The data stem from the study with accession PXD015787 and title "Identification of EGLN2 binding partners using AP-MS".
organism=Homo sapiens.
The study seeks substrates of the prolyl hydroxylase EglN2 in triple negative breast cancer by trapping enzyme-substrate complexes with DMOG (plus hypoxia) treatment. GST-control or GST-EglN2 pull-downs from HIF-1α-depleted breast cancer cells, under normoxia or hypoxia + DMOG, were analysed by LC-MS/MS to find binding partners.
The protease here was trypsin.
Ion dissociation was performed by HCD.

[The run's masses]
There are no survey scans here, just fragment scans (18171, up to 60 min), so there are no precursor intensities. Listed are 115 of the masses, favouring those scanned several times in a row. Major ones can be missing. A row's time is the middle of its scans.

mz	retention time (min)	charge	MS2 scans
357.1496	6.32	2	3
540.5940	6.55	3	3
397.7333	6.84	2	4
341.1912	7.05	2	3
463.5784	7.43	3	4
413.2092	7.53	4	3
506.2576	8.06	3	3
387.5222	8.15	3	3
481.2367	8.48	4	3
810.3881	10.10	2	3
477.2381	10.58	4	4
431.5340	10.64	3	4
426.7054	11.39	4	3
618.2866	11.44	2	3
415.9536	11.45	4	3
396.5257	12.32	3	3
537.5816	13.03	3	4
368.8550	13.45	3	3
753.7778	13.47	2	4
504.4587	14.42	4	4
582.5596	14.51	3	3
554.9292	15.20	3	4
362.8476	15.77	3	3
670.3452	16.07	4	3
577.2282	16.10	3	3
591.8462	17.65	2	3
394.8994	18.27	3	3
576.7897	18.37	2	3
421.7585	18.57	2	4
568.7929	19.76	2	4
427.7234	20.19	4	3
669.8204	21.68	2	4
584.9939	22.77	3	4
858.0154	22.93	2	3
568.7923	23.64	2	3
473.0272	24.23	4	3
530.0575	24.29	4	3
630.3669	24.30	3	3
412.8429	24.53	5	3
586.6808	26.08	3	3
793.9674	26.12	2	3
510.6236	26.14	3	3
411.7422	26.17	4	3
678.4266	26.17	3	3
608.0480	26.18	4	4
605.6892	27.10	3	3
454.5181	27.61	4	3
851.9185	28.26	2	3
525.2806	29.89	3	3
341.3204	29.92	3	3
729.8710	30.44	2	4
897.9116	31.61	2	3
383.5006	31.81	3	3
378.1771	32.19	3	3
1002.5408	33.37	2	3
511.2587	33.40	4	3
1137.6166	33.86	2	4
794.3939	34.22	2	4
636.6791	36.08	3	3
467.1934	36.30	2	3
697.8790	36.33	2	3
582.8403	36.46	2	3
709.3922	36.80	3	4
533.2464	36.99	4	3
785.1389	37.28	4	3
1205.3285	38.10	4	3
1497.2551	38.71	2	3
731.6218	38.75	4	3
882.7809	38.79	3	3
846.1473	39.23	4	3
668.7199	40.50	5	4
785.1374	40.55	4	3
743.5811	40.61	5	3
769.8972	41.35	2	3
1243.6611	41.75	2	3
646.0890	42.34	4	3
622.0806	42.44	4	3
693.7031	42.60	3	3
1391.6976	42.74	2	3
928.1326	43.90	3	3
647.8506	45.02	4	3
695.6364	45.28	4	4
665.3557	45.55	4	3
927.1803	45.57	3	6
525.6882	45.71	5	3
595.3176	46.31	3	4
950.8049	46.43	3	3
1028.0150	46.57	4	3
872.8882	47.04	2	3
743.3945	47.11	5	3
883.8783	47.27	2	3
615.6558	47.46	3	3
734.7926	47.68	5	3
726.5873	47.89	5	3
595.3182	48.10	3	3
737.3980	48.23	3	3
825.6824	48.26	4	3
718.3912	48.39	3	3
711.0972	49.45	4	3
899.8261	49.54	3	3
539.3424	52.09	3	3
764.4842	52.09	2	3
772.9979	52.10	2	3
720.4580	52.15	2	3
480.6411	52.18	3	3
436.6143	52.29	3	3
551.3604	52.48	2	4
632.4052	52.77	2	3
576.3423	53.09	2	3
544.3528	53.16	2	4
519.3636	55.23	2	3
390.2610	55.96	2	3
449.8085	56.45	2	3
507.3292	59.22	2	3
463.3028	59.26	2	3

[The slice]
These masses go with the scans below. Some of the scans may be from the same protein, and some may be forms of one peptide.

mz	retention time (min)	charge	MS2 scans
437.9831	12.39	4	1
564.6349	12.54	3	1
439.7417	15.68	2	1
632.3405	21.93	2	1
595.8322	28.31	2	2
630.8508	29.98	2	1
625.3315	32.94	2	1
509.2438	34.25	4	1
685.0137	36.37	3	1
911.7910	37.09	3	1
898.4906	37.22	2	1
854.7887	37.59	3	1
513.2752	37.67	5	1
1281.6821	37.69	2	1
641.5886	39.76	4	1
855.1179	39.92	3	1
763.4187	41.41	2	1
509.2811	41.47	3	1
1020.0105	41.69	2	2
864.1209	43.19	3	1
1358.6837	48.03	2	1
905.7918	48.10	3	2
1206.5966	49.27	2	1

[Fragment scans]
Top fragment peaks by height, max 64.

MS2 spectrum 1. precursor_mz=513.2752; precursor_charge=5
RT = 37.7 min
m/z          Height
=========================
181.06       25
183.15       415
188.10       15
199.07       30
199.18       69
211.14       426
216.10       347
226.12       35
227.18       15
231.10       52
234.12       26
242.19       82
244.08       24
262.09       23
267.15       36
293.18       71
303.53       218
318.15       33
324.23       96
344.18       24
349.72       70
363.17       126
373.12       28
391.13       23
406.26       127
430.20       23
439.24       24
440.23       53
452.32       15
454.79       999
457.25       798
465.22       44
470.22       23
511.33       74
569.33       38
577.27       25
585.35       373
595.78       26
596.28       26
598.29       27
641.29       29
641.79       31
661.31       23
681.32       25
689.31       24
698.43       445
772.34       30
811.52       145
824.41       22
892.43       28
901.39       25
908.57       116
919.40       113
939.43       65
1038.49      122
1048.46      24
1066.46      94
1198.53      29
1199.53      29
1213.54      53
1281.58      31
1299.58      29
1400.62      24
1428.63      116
Identified fragments:
ion	m/z
y8++	454.79
y4	457.25
y6	698.43
LP internal	211.14
LP-CO internal	183.15
y5	585.35
b2	216.10
y8+++	303.53
y7	811.52
y7++	406.26
b3	363.17
b9	1038.49
y8	908.57
b12	1428.63
LLP internal	324.23
IK internal	242.19
y9++	511.33
y5++	293.18
y6++	349.72
LL-CO internal	199.18
b8	939.43
y4-NH3	440.23
TE internal	231.10
PQ internal	226.12
b11-NH3++	641.79
b11-H2O	1281.58
b2-NH3	199.07
b11-H2O++	641.29
b10 iso1	1199.53
b11	1299.58
b10	1198.53
C(cam)TE-H2O internal	373.12
a12	1400.62
y4-H2O	439.24
TEL internal	344.18
C(cam)T-H2O internal	244.08
GTRD internal	430.20
b8++	470.22
C(cam)TE internal	391.13
C(cam)T internal	262.09
b7	824.41
LL internal	227.18
PLIK internal	452.32
a2	188.10
ID: TNFFGTRDVC(cam)TELLPLIKPQGR (0.99)

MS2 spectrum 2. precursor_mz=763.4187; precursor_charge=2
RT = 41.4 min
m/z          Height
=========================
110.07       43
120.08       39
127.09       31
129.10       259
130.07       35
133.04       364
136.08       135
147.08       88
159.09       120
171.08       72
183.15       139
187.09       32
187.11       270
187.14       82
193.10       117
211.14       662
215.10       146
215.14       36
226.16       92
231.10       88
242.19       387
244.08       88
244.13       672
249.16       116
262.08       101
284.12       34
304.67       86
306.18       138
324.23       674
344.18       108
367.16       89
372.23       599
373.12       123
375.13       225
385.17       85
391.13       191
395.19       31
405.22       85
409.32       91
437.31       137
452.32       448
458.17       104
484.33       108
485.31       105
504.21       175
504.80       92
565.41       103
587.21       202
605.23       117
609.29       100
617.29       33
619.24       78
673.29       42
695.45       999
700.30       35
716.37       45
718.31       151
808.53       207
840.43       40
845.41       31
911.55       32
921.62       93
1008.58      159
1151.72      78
Identified fragments:
ion	m/z
y6	695.45
LLP internal	324.23
y2	244.13
y3	372.23
PLIK internal	452.32
immonium C(cam)	133.04
a2	187.11
b3	375.13
y7	808.53
b5-H2O	587.21
C(cam)TE internal	391.13
C(cam)TEL internal	504.21
b6	718.31
b2	215.10
LLPL internal	437.31
C(cam)TE-H2O internal	373.12
b5	605.23
TEL internal	344.18
y4	485.31
b4-H2O	458.17
y8	921.62
y1	147.08
y10	1151.72
b6-H2O	700.30
ID: DVC(cam)TELLPLIKPQ (0.99)

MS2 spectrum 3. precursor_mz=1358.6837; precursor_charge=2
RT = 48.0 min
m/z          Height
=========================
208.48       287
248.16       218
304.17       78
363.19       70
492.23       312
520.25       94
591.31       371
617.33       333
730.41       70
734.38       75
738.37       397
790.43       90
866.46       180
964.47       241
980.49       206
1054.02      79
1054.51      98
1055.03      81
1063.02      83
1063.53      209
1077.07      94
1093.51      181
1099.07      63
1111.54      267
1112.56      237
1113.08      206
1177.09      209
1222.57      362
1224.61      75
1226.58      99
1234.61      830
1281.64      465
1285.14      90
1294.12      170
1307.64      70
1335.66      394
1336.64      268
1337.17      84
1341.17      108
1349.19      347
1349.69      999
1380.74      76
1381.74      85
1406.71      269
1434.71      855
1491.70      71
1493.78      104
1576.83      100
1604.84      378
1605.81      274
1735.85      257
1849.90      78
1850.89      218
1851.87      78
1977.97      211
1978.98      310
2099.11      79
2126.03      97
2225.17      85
Identified fragments:
ion	m/z
p-NH3++	1349.69
b12	1434.71
b21++	1234.61
y11	1281.64
y6	738.37
b11	1335.66
b14	1604.84
y5	591.31
b10	1222.57
p-H2O++	1349.19
y4	492.23
b17 iso1	1978.98
y14-NH3	1605.81
a12	1406.71
y9	1111.54
b15	1735.85
b8	964.47
b19++	1112.56
b16 iso1	1850.89
y2	248.16
b17	1977.97
b20++	1177.09
y8	980.49
b9	1093.51
y7	866.46
y13	1493.78
a14	1576.83
b18-NH3++	1054.51
b4	520.25
b22++	1285.14
y12 iso1	1381.74
b18++	1063.02
b18-H2O++	1054.02
b2	304.17
b16	1849.90
y12	1380.74
y10	1224.61
b6	734.38
a11	1307.64
y3	363.19
ID: FRSETITEEELVGLMNKFVEDTK at M+1 (0.99)

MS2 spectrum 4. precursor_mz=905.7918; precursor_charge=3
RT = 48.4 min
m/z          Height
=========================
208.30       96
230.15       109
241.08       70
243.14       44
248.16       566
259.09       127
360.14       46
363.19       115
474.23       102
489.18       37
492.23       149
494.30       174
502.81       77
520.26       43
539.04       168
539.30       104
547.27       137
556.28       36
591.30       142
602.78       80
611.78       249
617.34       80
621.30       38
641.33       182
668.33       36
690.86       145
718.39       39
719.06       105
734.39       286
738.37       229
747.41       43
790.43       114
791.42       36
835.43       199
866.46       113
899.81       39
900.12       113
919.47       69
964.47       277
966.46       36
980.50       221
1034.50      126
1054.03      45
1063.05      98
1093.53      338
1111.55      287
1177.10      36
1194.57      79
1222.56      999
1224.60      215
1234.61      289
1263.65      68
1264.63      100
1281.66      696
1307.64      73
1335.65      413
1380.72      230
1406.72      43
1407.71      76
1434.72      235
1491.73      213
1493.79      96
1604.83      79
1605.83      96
Identified fragments:
ion	m/z
b10	1222.56
y11	1281.66
y2	248.16
b11	1335.65
b9	1093.53
b21++	1234.61
y9	1111.55
b6	734.39
b8	964.47
b10++	611.78
b12	1434.72
y12	1380.72
y6	738.37
y8	980.50
b13	1491.73
b7	835.43
y11++	641.33
y4	492.23
y12++	690.86
y5	591.30
b9++	547.27
EE internal	259.09
y3	363.19
p-NH3+++	900.12
y7	866.46
y2-H2O	230.15
y4-H2O	474.23
y11-NH3	1264.63
b18++	1063.05
y14-NH3	1605.83
b10-H2O++	602.78
b14	1604.83
a10	1194.57
EE-H2O internal	241.08
y11-H2O	1263.65
TEE internal	360.14
b18-H2O++	1054.03
NK internal	243.14
y13++	747.41
b4	520.26
a12	1406.72
b5	621.30
TEEE internal	489.18
y9++	556.28
b11++	668.33
b20++	1177.10
ID: FRSETITEEELVGLMNKFVEDTK (0.99)

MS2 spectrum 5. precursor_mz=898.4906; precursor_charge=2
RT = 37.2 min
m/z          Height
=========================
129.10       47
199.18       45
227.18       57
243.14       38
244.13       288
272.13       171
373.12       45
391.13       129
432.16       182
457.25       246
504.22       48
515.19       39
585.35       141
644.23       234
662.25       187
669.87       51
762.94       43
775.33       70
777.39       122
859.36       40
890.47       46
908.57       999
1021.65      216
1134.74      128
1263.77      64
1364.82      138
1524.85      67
Compared with scan 1, this peptide measures about 766.37 Da lighter. Recurring here: that scan's y4, y5 and y8. Moved by the same mass: that scan's b9 to 272.13 (b2 here), b10 to 432.16 (b3 here), b12 to 662.25 (b5 here).
Identified fragments:
ion	m/z
y8	908.57
a2	244.13
y4	457.25
b5-H2O	644.23
y9	1021.65
b5	662.25
b3	432.16
b2	272.13
y5	585.35
y12	1364.82
C(cam)TE internal	391.13
y10	1134.74
b6	775.33
y13	1524.85
y11	1263.77
LL internal	227.18
C(cam)TEL internal	504.22
C(cam)TE-H2O internal	373.12
LL-CO internal	199.18
y13++	762.94
b4-H2O	515.19
EL internal	243.14
ID: (cam)-DVC(cam)TELLPLIKPQGR (0.65) or D(cam)VC(cam)TELLPLIKPQGR (0.10) or another sequence or form (0.25)
The doubt is over which residue is modified.

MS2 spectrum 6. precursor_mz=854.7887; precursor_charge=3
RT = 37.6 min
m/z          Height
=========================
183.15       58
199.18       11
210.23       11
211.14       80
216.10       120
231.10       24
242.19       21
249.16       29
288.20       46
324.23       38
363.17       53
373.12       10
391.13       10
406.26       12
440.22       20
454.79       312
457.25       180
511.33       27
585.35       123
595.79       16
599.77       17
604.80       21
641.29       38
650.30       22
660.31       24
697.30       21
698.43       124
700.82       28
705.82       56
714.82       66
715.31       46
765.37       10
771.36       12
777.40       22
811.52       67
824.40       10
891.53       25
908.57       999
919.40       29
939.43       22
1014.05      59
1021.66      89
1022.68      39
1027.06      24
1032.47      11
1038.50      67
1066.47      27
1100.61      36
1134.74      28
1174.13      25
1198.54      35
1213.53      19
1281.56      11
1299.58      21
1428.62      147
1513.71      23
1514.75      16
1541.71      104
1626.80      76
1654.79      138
Same neutral mass as scan 1, in a different charge state and at about the same time. Shared peaks include scan 1's y4, y5, y6, y7, y7++, y8, y8++ and y9++.
Identified fragments:
ion	m/z
y8	908.57
y8++	454.79
y4	457.25
b12	1428.62
b14	1654.79
y6	698.43
y5	585.35
b2	216.10
b13	1541.71
y9	1021.66
LP internal	211.14
a14	1626.80
y7	811.52
b9	1038.50
b12++	714.82
LP-CO internal	183.15
b12-H2O++	705.82
b3	363.17
LLP internal	324.23
b11-H2O++	641.29
y19++	1100.61
b10	1198.54
y10	1134.74
y9++	511.33
y8-NH3	891.53
y20++	1174.13
TE internal	231.10
y18++	1027.06
a13	1513.71
b11++	650.30
b8	939.43
IK internal	242.19
b11	1299.58
y4-NH3	440.22
b10++	599.77
y7++	406.26
b13++	771.36
b11-H2O	1281.56
C(cam)TE-H2O internal	373.12
b7	824.40
C(cam)TE internal	391.13
ID: TNFFGTRDVC(cam)TELLPLIKPQGR (0.99)

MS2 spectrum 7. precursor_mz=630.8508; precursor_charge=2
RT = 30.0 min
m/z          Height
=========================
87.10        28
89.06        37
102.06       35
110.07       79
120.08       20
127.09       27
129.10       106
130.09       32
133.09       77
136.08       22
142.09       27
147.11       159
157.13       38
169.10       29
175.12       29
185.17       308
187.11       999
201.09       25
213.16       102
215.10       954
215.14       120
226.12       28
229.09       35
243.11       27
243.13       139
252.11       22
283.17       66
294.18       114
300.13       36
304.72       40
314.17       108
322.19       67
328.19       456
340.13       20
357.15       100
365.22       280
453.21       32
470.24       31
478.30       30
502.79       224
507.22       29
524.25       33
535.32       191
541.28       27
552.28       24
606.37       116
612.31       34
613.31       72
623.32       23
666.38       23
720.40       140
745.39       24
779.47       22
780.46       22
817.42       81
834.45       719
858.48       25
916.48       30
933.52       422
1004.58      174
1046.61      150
Identified fragments:
ion	m/z
a2	187.11
b2	215.10
y8	834.45
b3	328.19
y9	933.52
VL-CO internal	185.17
y3	365.22
y5	535.32
y1	147.11
y10	1046.61
y7	720.40
y2	294.18
y1-H2O	129.10
VL internal	213.16
NNAG internal	357.15
y8-NH3	817.42
NNA internal	300.13
NN internal	229.09
y1-NH3	130.09
y4	478.30
NAG internal	243.11
immonium F	120.08
ID: DVLVNNAGIAFK (0.99)

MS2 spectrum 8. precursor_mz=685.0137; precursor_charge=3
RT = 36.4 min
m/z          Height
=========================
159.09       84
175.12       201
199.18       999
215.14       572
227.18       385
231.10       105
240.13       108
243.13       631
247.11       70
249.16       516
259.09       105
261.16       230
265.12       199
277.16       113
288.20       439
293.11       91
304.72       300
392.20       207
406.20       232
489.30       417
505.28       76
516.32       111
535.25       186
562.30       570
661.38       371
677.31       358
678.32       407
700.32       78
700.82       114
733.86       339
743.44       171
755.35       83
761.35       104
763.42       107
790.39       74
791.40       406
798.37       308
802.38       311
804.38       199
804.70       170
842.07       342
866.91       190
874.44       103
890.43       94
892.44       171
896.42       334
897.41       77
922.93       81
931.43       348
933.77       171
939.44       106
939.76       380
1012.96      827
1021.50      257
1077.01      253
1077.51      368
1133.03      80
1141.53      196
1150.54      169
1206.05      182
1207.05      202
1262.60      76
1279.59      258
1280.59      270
Identified fragments:
ion	m/z
y5	562.30
b5	678.32
b6	791.40
y6	661.38
b10 iso1	1280.59
b10	1279.59
b8	1021.50
y2	261.16
y3	392.20
y15-NH3++	866.91
b7	892.44
b9	1150.54
b7-H2O	874.44
y4	505.28
ID: FRSE(cam)TITEEELVGLMNK (0.35) or (cam)-FRSETITEEELVGLMNK (0.20) or another sequence or form (0.45)
The doubt is over which residue is modified.

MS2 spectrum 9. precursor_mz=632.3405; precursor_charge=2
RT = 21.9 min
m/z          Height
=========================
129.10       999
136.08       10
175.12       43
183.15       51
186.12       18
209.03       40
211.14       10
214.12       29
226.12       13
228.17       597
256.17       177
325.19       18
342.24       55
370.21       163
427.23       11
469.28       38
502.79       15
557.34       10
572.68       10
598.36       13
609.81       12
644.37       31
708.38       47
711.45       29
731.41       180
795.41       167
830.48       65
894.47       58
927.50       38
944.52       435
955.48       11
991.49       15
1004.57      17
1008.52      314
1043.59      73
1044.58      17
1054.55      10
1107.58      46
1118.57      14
Identified fragments:
ion	m/z
a1	129.10
a2	228.17
y9-CH4SO	944.52
y9	1008.52
y7-CH4SO	731.41
b2	256.17
y7	795.41
b3	370.21
y10-CH4SO	1043.59
y8-CH4SO	830.48
y8	894.47
y6	708.38
y10	1107.58
y1	175.12
b4	469.28
y6-CH4SO	644.37
VN internal	214.12
VN-CO internal	186.12
y9-NH3	991.49
y5-CH4SO	557.34
ID: (cam)-VVNVSSIM(ox)SVR (0.85) or another sequence or form (0.15)

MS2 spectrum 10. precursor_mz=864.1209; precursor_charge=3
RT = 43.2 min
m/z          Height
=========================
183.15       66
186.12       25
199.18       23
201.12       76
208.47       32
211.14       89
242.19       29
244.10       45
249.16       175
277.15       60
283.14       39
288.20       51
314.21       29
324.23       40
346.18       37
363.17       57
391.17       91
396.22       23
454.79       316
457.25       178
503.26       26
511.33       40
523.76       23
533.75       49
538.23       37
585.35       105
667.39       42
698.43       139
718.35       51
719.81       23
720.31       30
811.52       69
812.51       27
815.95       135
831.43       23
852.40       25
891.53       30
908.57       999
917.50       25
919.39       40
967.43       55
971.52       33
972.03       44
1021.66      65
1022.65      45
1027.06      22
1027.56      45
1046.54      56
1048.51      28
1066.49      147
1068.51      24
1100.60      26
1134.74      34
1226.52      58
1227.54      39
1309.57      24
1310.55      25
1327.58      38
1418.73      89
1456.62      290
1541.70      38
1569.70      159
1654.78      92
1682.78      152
Against scan 6, the neutral mass is about 28.00 Da heavier. Recurring here: that scan's y7, y8, y8++, y9, y9++, y10, y18++ and y19++. Shifted by that mass: scan 6's b2 to 244.10, b3 to 391.17, b7 to 852.40, b8 to 967.43, b9 to 1066.49.
Identified fragments:
ion	m/z
y8	908.57
y8++	454.79
b12	1456.62
y4	457.25
b13	1569.70
b14	1682.78
b9	1066.49
y6	698.43
y5	585.35
a14	1654.78
b3	391.17
LP internal	211.14
y7	811.52
LP-CO internal	183.15
y9	1021.66
b10	1226.52
a3	363.17
b8	967.43
b9++	533.75
b2	244.10
y18++ iso1	1027.56
y9++	511.33
LLP internal	324.23
PQG internal	283.14
b11	1327.58
a13	1541.70
b4	538.23
y10	1134.74
b12-NH3++	720.31
y8-NH3	891.53
IK internal	242.19
y19++	1100.60
b7	852.40
b11-NH3	1310.55
b11-H2O	1309.57
b12-H2O++	719.81
y18++	1027.06
ID: (fo)-TNFFGTRDVC(cam)TELLPLIKPQGR (0.85) or another sequence or form (0.15)

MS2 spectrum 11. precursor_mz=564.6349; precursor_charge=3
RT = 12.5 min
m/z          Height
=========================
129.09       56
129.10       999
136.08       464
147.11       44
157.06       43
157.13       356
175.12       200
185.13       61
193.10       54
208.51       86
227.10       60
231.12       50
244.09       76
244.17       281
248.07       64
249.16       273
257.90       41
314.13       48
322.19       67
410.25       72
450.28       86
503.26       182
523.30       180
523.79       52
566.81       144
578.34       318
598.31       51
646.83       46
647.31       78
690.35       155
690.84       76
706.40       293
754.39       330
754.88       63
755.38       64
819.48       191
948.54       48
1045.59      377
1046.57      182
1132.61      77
Identified fragments:
ion	m/z
y8	1045.59
a2	157.13
y12++	754.39
y4	578.34
y5	706.40
y1	175.12
y6	819.48
y12+++	503.26
y8++	523.30
y11++	690.35
y9++	566.81
y3	450.28
b6	647.31
y9	1132.61
y6++	410.25
y2	322.19
SC(cam) internal	248.07
b2	185.13
PE internal	227.10
y7	948.54
SPE internal	314.13
y10++	646.83
ID: ALKSC(cam)SPELQQKFR (0.99)

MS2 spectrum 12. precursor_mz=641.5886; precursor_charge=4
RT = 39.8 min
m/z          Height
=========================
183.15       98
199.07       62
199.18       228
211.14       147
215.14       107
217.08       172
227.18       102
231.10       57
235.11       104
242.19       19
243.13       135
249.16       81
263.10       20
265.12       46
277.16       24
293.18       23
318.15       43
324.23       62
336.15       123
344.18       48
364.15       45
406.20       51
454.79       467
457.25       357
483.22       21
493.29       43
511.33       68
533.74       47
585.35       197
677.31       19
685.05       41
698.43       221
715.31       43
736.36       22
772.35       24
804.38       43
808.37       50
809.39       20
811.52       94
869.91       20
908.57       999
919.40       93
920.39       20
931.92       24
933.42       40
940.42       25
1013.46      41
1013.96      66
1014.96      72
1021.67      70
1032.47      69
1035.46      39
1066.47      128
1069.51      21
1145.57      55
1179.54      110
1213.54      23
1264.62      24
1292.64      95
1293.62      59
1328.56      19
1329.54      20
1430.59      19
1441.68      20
Compared with scan 6, this peptide measures about 0.98 Da heavier. The peaks in common include scan 6's y4, y5, y6, y7, y8, y8++ and y9++. Moved by the same mass, divided by the ion's charge: scan 6's b2 to 217.08, b3 to 364.15, b8 to 940.42, b12++ to 715.31.
Identified fragments:
ion	m/z
y8	908.57
y8++	454.79
y4	457.25
LL-CO internal	199.18
y6	698.43
y5	585.35
b2	217.08
LP internal	211.14
EL internal	243.13
a3	336.15
EL-CO internal	215.14
N(deam)F-CO internal	235.11
LL internal	227.18
LP-CO internal	183.15
y7	811.52
y9++	511.33
LLP internal	324.23
b2-H2O	199.07
TE internal	231.10
b7-NH3	808.37
TEL internal	344.18
b3	364.15
b12++	715.31
y18+++	685.05
b8	940.42
y5++	293.18
N(deam)F internal	263.10
IK internal	242.19
ID: TN(deam)FFGTRDVC(cam)TELLPLIKPQGR (0.98)

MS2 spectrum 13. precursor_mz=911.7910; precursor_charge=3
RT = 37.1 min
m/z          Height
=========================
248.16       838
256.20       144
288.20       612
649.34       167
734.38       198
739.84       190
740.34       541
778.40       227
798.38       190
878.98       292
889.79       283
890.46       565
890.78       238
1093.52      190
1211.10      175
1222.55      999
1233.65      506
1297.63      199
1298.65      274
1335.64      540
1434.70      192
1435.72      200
Identified fragments:
ion	m/z
b10	1222.55
y2	248.16
b11	1335.64
y11-CH4SO	1233.65
y11 iso1	1298.65
y11	1297.63
b6	734.38
b12	1434.70
b9	1093.52
y11++	649.34
ID: FRSETITEEELVGLM(ox)NKFVEDTK at M+2 (0.90)

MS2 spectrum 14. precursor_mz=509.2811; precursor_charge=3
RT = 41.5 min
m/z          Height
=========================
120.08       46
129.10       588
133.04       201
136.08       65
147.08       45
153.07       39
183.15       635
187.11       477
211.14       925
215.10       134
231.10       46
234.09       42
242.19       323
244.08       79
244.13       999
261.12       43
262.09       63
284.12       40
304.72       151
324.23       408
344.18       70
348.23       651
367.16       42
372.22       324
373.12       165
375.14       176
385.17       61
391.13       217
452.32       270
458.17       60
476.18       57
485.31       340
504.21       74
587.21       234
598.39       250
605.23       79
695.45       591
Same neutral mass as scan 2, in a different charge state and at about the same time. Recurring here: scan 2's b2, b3, b5, y1, y2, y3, y4 and y6.
Identified fragments:
ion	m/z
y2	244.13
LP internal	211.14
y6++	348.23
LP-CO internal	183.15
y6	695.45
a2	187.11
LLP internal	324.23
y4	485.31
y3	372.22
IK internal	242.19
PLIK internal	452.32
y5	598.39
b5-H2O	587.21
C(cam)TE internal	391.13
immonium C(cam)	133.04
b3	375.14
C(cam)TE-H2O internal	373.12
b2	215.10
b5	605.23
C(cam)T-H2O internal	244.08
C(cam)TEL internal	504.21
TEL internal	344.18
C(cam)T internal	262.09
b4-H2O	458.17
b4	476.18
TE internal	231.10
y1	147.08
C(cam)T-CO internal	234.09
ID: DVC(cam)TELLPLIKPQ (0.99)

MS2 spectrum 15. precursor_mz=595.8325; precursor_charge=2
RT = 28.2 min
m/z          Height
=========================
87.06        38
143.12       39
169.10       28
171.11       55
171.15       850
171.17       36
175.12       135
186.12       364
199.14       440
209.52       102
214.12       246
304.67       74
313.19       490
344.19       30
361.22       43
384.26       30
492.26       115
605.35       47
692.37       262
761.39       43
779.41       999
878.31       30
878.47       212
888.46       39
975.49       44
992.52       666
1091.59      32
Identified fragments:
ion	m/z
y7	779.41
a2	171.15
y9	992.52
b3	313.19
b2	199.14
VN-CO internal	186.12
y6	692.37
VN internal	214.12
y1	175.12
y4	492.26
y5	605.35
y9-NH3	975.49
y3	361.22
y7-H2O	761.39
immonium N	87.06
y10	1091.59
y3-NH3	344.19
ID: VVNVSSIMSVR (0.99)

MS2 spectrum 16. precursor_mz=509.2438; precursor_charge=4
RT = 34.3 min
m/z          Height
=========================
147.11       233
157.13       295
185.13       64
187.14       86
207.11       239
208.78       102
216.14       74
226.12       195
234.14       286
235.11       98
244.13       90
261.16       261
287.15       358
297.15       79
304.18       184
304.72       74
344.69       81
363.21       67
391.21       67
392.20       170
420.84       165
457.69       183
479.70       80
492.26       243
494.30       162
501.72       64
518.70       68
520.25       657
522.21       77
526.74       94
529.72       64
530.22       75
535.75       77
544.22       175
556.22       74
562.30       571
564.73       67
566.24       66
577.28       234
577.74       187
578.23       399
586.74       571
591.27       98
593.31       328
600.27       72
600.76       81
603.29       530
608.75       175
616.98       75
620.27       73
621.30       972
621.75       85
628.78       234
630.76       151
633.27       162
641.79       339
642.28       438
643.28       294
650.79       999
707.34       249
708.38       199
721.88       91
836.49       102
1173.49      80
Identified fragments:
ion	m/z
y11++	650.79
b5	621.30
b4	520.25
y5	562.30
b5-H2O	603.29
y11-NH3++	642.28
b2-NH3	287.15
y11-H2O++	641.79
a5	593.31
y2	261.16
y12++	707.34
a4	492.26
y1	147.11
b2	304.18
y3	392.20
b10++	630.76
y10-H2O++	591.27
y9-H2O++	526.74
y2-NH3	244.13
b10-H2O++	621.75
y9++	535.75
y10++	600.27
b3	391.21
a3	363.21
b9++	566.24
ID: FRSETITEEELVGLMNK and a calcium ion in place of two protons (+37.947 Da), position not fixed by the fragments (0.90)

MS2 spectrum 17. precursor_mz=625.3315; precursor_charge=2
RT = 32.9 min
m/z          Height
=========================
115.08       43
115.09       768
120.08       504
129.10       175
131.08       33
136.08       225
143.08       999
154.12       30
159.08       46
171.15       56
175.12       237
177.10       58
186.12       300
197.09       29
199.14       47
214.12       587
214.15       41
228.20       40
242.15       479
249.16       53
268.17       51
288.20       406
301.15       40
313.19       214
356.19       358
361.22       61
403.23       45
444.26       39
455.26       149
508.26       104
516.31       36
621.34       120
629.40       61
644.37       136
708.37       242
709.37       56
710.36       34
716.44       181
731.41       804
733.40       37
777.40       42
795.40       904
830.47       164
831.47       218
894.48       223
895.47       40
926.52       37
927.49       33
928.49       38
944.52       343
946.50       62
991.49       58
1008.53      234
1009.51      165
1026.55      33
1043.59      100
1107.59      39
Relative to scan 9, this peptide measures about 14.02 Da lighter. The peaks in common include that scan's y1, y6, y7, y8, y9 and y10. Moved by the same mass: scan 9's b2 to 242.15, b3 to 356.19, b4 to 455.26.
Identified fragments:
ion	m/z
b1	143.08
y7	795.40
y7-CH4SO	731.41
a1	115.09
VN internal	214.12
b2	242.15
b3	356.19
y9-CH4SO	944.52
VN-CO internal	186.12
y6	708.37
y1	175.12
y9	1008.53
y8	894.48
VNV internal	313.19
y8-CH4SO	830.47
b4	455.26
y6-CH4SO	644.37
y5	621.34
y4	508.26
y10-CH4SO	1043.59
y3	361.22
y9-NH3	991.49
y7-H2O	777.40
a2	214.15
NVS internal	301.15
y4-CH4SO	444.26
y10	1107.59
ID: (carb)-VVNVSSIM(ox)SVR (0.90)

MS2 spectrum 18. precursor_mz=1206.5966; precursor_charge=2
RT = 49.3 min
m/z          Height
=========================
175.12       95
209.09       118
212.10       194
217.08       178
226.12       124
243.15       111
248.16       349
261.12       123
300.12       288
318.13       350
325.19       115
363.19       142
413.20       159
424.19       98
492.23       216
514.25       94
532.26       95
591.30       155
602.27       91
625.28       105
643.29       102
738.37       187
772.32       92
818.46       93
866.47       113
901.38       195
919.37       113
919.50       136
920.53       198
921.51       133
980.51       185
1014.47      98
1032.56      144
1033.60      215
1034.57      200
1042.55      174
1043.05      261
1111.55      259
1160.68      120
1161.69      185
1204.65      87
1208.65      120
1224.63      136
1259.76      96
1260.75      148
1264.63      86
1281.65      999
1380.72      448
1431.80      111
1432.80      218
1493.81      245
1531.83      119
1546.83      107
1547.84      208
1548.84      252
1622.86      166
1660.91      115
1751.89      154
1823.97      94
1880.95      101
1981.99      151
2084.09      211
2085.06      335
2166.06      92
Compared with scan 4, this peptide measures about 303.17 Da lighter. Recurring here: scan 4's y4, y5, y6, y7, y8, y9, y11 and y12. Shifted by that mass: that scan's b4 to 217.08 (b2 here), b5 to 318.13 (b3 here), b7 to 532.26 (b5 here).
Identified fragments:
ion	m/z
y11	1281.65
y12	1380.72
b3	318.13
y2	248.16
b3-H2O	300.12
y9	1111.55
y13	1493.81
y4	492.23
b8-H2O	901.38
y6	738.37
y8	980.51
b2	217.08
y14	1622.86
b4-H2O	413.20
y5	591.30
y15	1751.89
y17	1981.99
y3	363.19
y10	1224.63
y7	866.47
NK internal	243.15
y16	1880.95
b9-H2O	1014.47
b5	532.26
b5-H2O	514.25
y11-NH3	1264.63
ID: SETITEEELVGLMNKFVEDTK (0.99)

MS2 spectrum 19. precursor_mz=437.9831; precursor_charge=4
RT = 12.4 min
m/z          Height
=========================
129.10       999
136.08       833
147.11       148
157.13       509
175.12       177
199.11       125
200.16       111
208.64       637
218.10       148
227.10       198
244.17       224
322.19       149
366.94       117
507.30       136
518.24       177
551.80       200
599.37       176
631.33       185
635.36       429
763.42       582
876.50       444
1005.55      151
Compared with scan 11, the neutral mass is about 57.02 Da heavier. Recurring here: scan 11's y1 and y2. Shifted by that mass: that scan's y3 to 507.30, y4 to 635.36, y5 to 763.42, y6 to 876.50, y7 to 1005.55.
Identified fragments:
ion	m/z
y5	763.42
a2	157.13
y6	876.50
y4	635.36
y8++	551.80
PE internal	227.10
y1	175.12
y7	1005.55
y2	322.19
y3	507.30
PE-CO internal	199.11
ID: ALKSC(cam)SPELQQK(cam)FR (0.90)

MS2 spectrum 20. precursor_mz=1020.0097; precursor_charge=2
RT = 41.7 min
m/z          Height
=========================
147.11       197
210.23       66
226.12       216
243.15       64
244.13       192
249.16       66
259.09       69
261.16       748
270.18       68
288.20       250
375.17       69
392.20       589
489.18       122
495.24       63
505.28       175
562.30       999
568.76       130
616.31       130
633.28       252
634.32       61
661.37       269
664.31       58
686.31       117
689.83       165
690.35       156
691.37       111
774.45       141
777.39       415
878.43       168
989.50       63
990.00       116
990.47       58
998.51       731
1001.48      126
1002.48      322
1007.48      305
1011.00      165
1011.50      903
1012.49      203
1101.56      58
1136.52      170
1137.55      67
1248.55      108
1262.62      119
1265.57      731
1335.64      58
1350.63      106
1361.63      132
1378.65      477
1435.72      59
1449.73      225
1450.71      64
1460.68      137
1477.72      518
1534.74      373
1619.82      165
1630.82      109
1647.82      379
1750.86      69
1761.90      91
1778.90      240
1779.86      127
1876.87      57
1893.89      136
Identified fragments:
ion	m/z
y5	562.30
p-NH3++	1011.50
y2	261.16
b10	1265.57
y3	392.20
b12	1477.72
b11	1378.65
b6	777.39
b14	1647.82
b13	1534.74
b8	1007.48
y6	661.37
b10++	633.28
a12	1449.73
y1	147.11
y2-NH3	244.13
y4	505.28
b9	1136.52
b7	878.43
b11++	689.83
p-H2O++	1011.00
y7	774.45
b12-NH3	1460.68
b11-NH3	1361.63
b9++	568.76
TEEE internal	489.18
y11	1262.62
b10-NH3	1248.55
EE internal	259.09
y3-NH3	375.17
LVG internal	270.18
y2-H2O	243.15
b8-H2O++	495.24
b5	664.31
ID: (carb)-FRSETITEEELVGLMNK (0.40) or another sequence or form (0.60)

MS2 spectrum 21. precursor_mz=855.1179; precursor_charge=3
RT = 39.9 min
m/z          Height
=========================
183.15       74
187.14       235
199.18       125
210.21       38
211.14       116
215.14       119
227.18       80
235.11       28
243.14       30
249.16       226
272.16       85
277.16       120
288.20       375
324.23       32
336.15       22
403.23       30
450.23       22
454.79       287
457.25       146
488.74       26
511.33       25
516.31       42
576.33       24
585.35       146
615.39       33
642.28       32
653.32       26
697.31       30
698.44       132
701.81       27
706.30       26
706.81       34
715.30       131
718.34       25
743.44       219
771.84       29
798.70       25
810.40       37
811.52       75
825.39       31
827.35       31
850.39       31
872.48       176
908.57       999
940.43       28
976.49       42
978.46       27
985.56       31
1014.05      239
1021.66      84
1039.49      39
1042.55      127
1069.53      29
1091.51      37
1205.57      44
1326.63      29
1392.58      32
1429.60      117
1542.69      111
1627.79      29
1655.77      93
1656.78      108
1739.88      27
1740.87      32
Same neutral mass as scan 12, at another charge and at about the same time. The peaks in common include scan 12's b12++, y4, y5, y6, y7, y8, y8++ and y9++.
Identified fragments:
ion	m/z
y8	908.57
y8++	454.79
y4	457.25
y5	585.35
y6	698.44
b12++	715.30
LL-CO internal	199.18
EL-CO internal	215.14
b12	1429.60
LP internal	211.14
b13	1542.69
b14 iso1	1656.78
b14	1655.77
y9	1021.66
LL internal	227.18
y7	811.52
LP-CO internal	183.15
b9	1039.49
LLP internal	324.23
b11-NH3++	642.28
b7	825.39
EL internal	243.14
a14	1627.79
b13++	771.84
b8	940.43
b12-H2O++	706.30
y9++	511.33
a3	336.15
ID: TN(deam)FFGTRDVC(cam)TELLPLIKPQGR (0.85) or another sequence or form (0.15)

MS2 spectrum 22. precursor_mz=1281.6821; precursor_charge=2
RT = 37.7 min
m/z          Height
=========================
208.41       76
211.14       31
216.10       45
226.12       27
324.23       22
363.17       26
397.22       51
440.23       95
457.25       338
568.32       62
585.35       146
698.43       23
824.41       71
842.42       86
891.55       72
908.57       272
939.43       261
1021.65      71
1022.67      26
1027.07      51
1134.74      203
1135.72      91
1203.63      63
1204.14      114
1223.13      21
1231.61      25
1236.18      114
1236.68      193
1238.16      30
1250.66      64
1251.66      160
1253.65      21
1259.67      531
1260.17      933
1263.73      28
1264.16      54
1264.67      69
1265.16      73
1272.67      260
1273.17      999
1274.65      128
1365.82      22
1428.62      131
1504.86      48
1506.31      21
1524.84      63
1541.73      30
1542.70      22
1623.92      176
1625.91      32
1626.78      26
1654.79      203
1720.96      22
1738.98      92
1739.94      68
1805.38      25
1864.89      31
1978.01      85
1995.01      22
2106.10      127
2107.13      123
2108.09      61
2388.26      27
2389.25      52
Same neutral mass as scan 6, at another charge and at about the same time. The peaks in common include scan 6's b14, y4, y5, y6, y8, y9, y10 and y18++.
Identified fragments:
ion	m/z
p-NH3++	1273.17
y4	457.25
y8	908.57
b8	939.43
p-H2O++	1272.67
y10	1134.74
b14	1654.79
y14	1623.92
y5	585.35
b12	1428.62
b18	2106.10
y4-NH3	440.23
b17	1978.01
y8-NH3	891.55
b7	824.41
y9	1021.65
y13	1524.84
y5-NH3	568.32
b21 iso1	2389.25
y18++	1027.07
b2	216.10
LP internal	211.14
b13	1541.73
b21	2388.26
PQ internal	226.12
b3	363.17
a14	1626.78
y6	698.43
LLP internal	324.23
y15-H2O	1720.96
ID: TNFFGTRDVC(cam)TELLPLIKPQGR (0.99)

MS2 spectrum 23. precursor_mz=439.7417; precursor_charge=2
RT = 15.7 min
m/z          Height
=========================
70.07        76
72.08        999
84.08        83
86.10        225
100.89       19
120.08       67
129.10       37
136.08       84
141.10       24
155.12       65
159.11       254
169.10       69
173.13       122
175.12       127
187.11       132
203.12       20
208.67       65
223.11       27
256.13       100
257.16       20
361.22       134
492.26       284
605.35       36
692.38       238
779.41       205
Relative to scan 15, this peptide measures about 312.18 Da lighter. The peaks in common include scan 15's y1, y3, y4, y5, y6 and y7.
Identified fragments:
ion	m/z
immonium V	72.08
y4	492.26
a2	159.11
y6	692.38
immonium L/I	86.10
y7	779.41
y3	361.22
b2	187.11
y1	175.12
b3-H2O	256.13
b2-H2O	169.10
y5	605.35
y2-NH3	257.16
ID: VSSIMSVR (0.99)

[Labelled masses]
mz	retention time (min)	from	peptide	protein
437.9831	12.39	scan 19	ALKSC(cam)SPELQQK(cam)FR	CBR1
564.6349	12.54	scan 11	ALKSC(cam)SPELQQKFR	CBR1
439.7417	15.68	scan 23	VSSIMSVR	CBR1
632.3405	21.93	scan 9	(cam)-VVNVSSIM(ox)SVR	CBR1
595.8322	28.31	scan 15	VVNVSSIMSVR	CBR1
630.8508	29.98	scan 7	DVLVNNAGIAFK	CBR1
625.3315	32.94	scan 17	(carb)-VVNVSSIM(ox)SVR	CBR1
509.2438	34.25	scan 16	FRSETITEEELVGLMNK with a calcium ion in place of two protons (+37.947 Da) (unlocalised)	CBR1
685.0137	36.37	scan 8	FRSE(cam)TITEEELVGLMNK (only a guess)	CBR1, if the peptide is right
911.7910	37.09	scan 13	FRSETITEEELVGLM(ox)NKFVEDTK at M+2	CBR1
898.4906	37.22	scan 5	(cam)-DVC(cam)TELLPLIKPQGR (uncertain)	CBR1, if the peptide is right
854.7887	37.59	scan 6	TNFFGTRDVC(cam)TELLPLIKPQGR	CBR1
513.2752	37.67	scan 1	TNFFGTRDVC(cam)TELLPLIKPQGR	CBR1
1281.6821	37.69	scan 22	TNFFGTRDVC(cam)TELLPLIKPQGR	CBR1
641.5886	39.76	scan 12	TN(deam)FFGTRDVC(cam)TELLPLIKPQGR	CBR1
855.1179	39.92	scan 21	TN(deam)FFGTRDVC(cam)TELLPLIKPQGR	CBR1
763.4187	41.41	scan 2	DVC(cam)TELLPLIKPQ	CBR1
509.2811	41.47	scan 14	DVC(cam)TELLPLIKPQ	CBR1
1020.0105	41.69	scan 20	(carb)-FRSETITEEELVGLMNK (only a guess)	CBR1, if the peptide is right
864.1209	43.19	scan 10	(fo)-TNFFGTRDVC(cam)TELLPLIKPQGR	CBR1
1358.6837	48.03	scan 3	FRSETITEEELVGLMNKFVEDTK at M+1	CBR1
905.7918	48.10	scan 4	FRSETITEEELVGLMNKFVEDTK	CBR1
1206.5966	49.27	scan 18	SETITEEELVGLMNKFVEDTK	CBR1

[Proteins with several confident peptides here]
- Scans 1, 2, 3, 4, 6, 7, 9, 10, 11, 12, 13, 14, 15, 16, 17, 18, 19, 21, 22 and 23: 9 peptides of Carbonyl reductase [NADPH] 1 (CBR1, P16152). These scans cover residues 85-96 and 113-180 of its 277 residues. Scans 5, 8 and 20 may belong here too.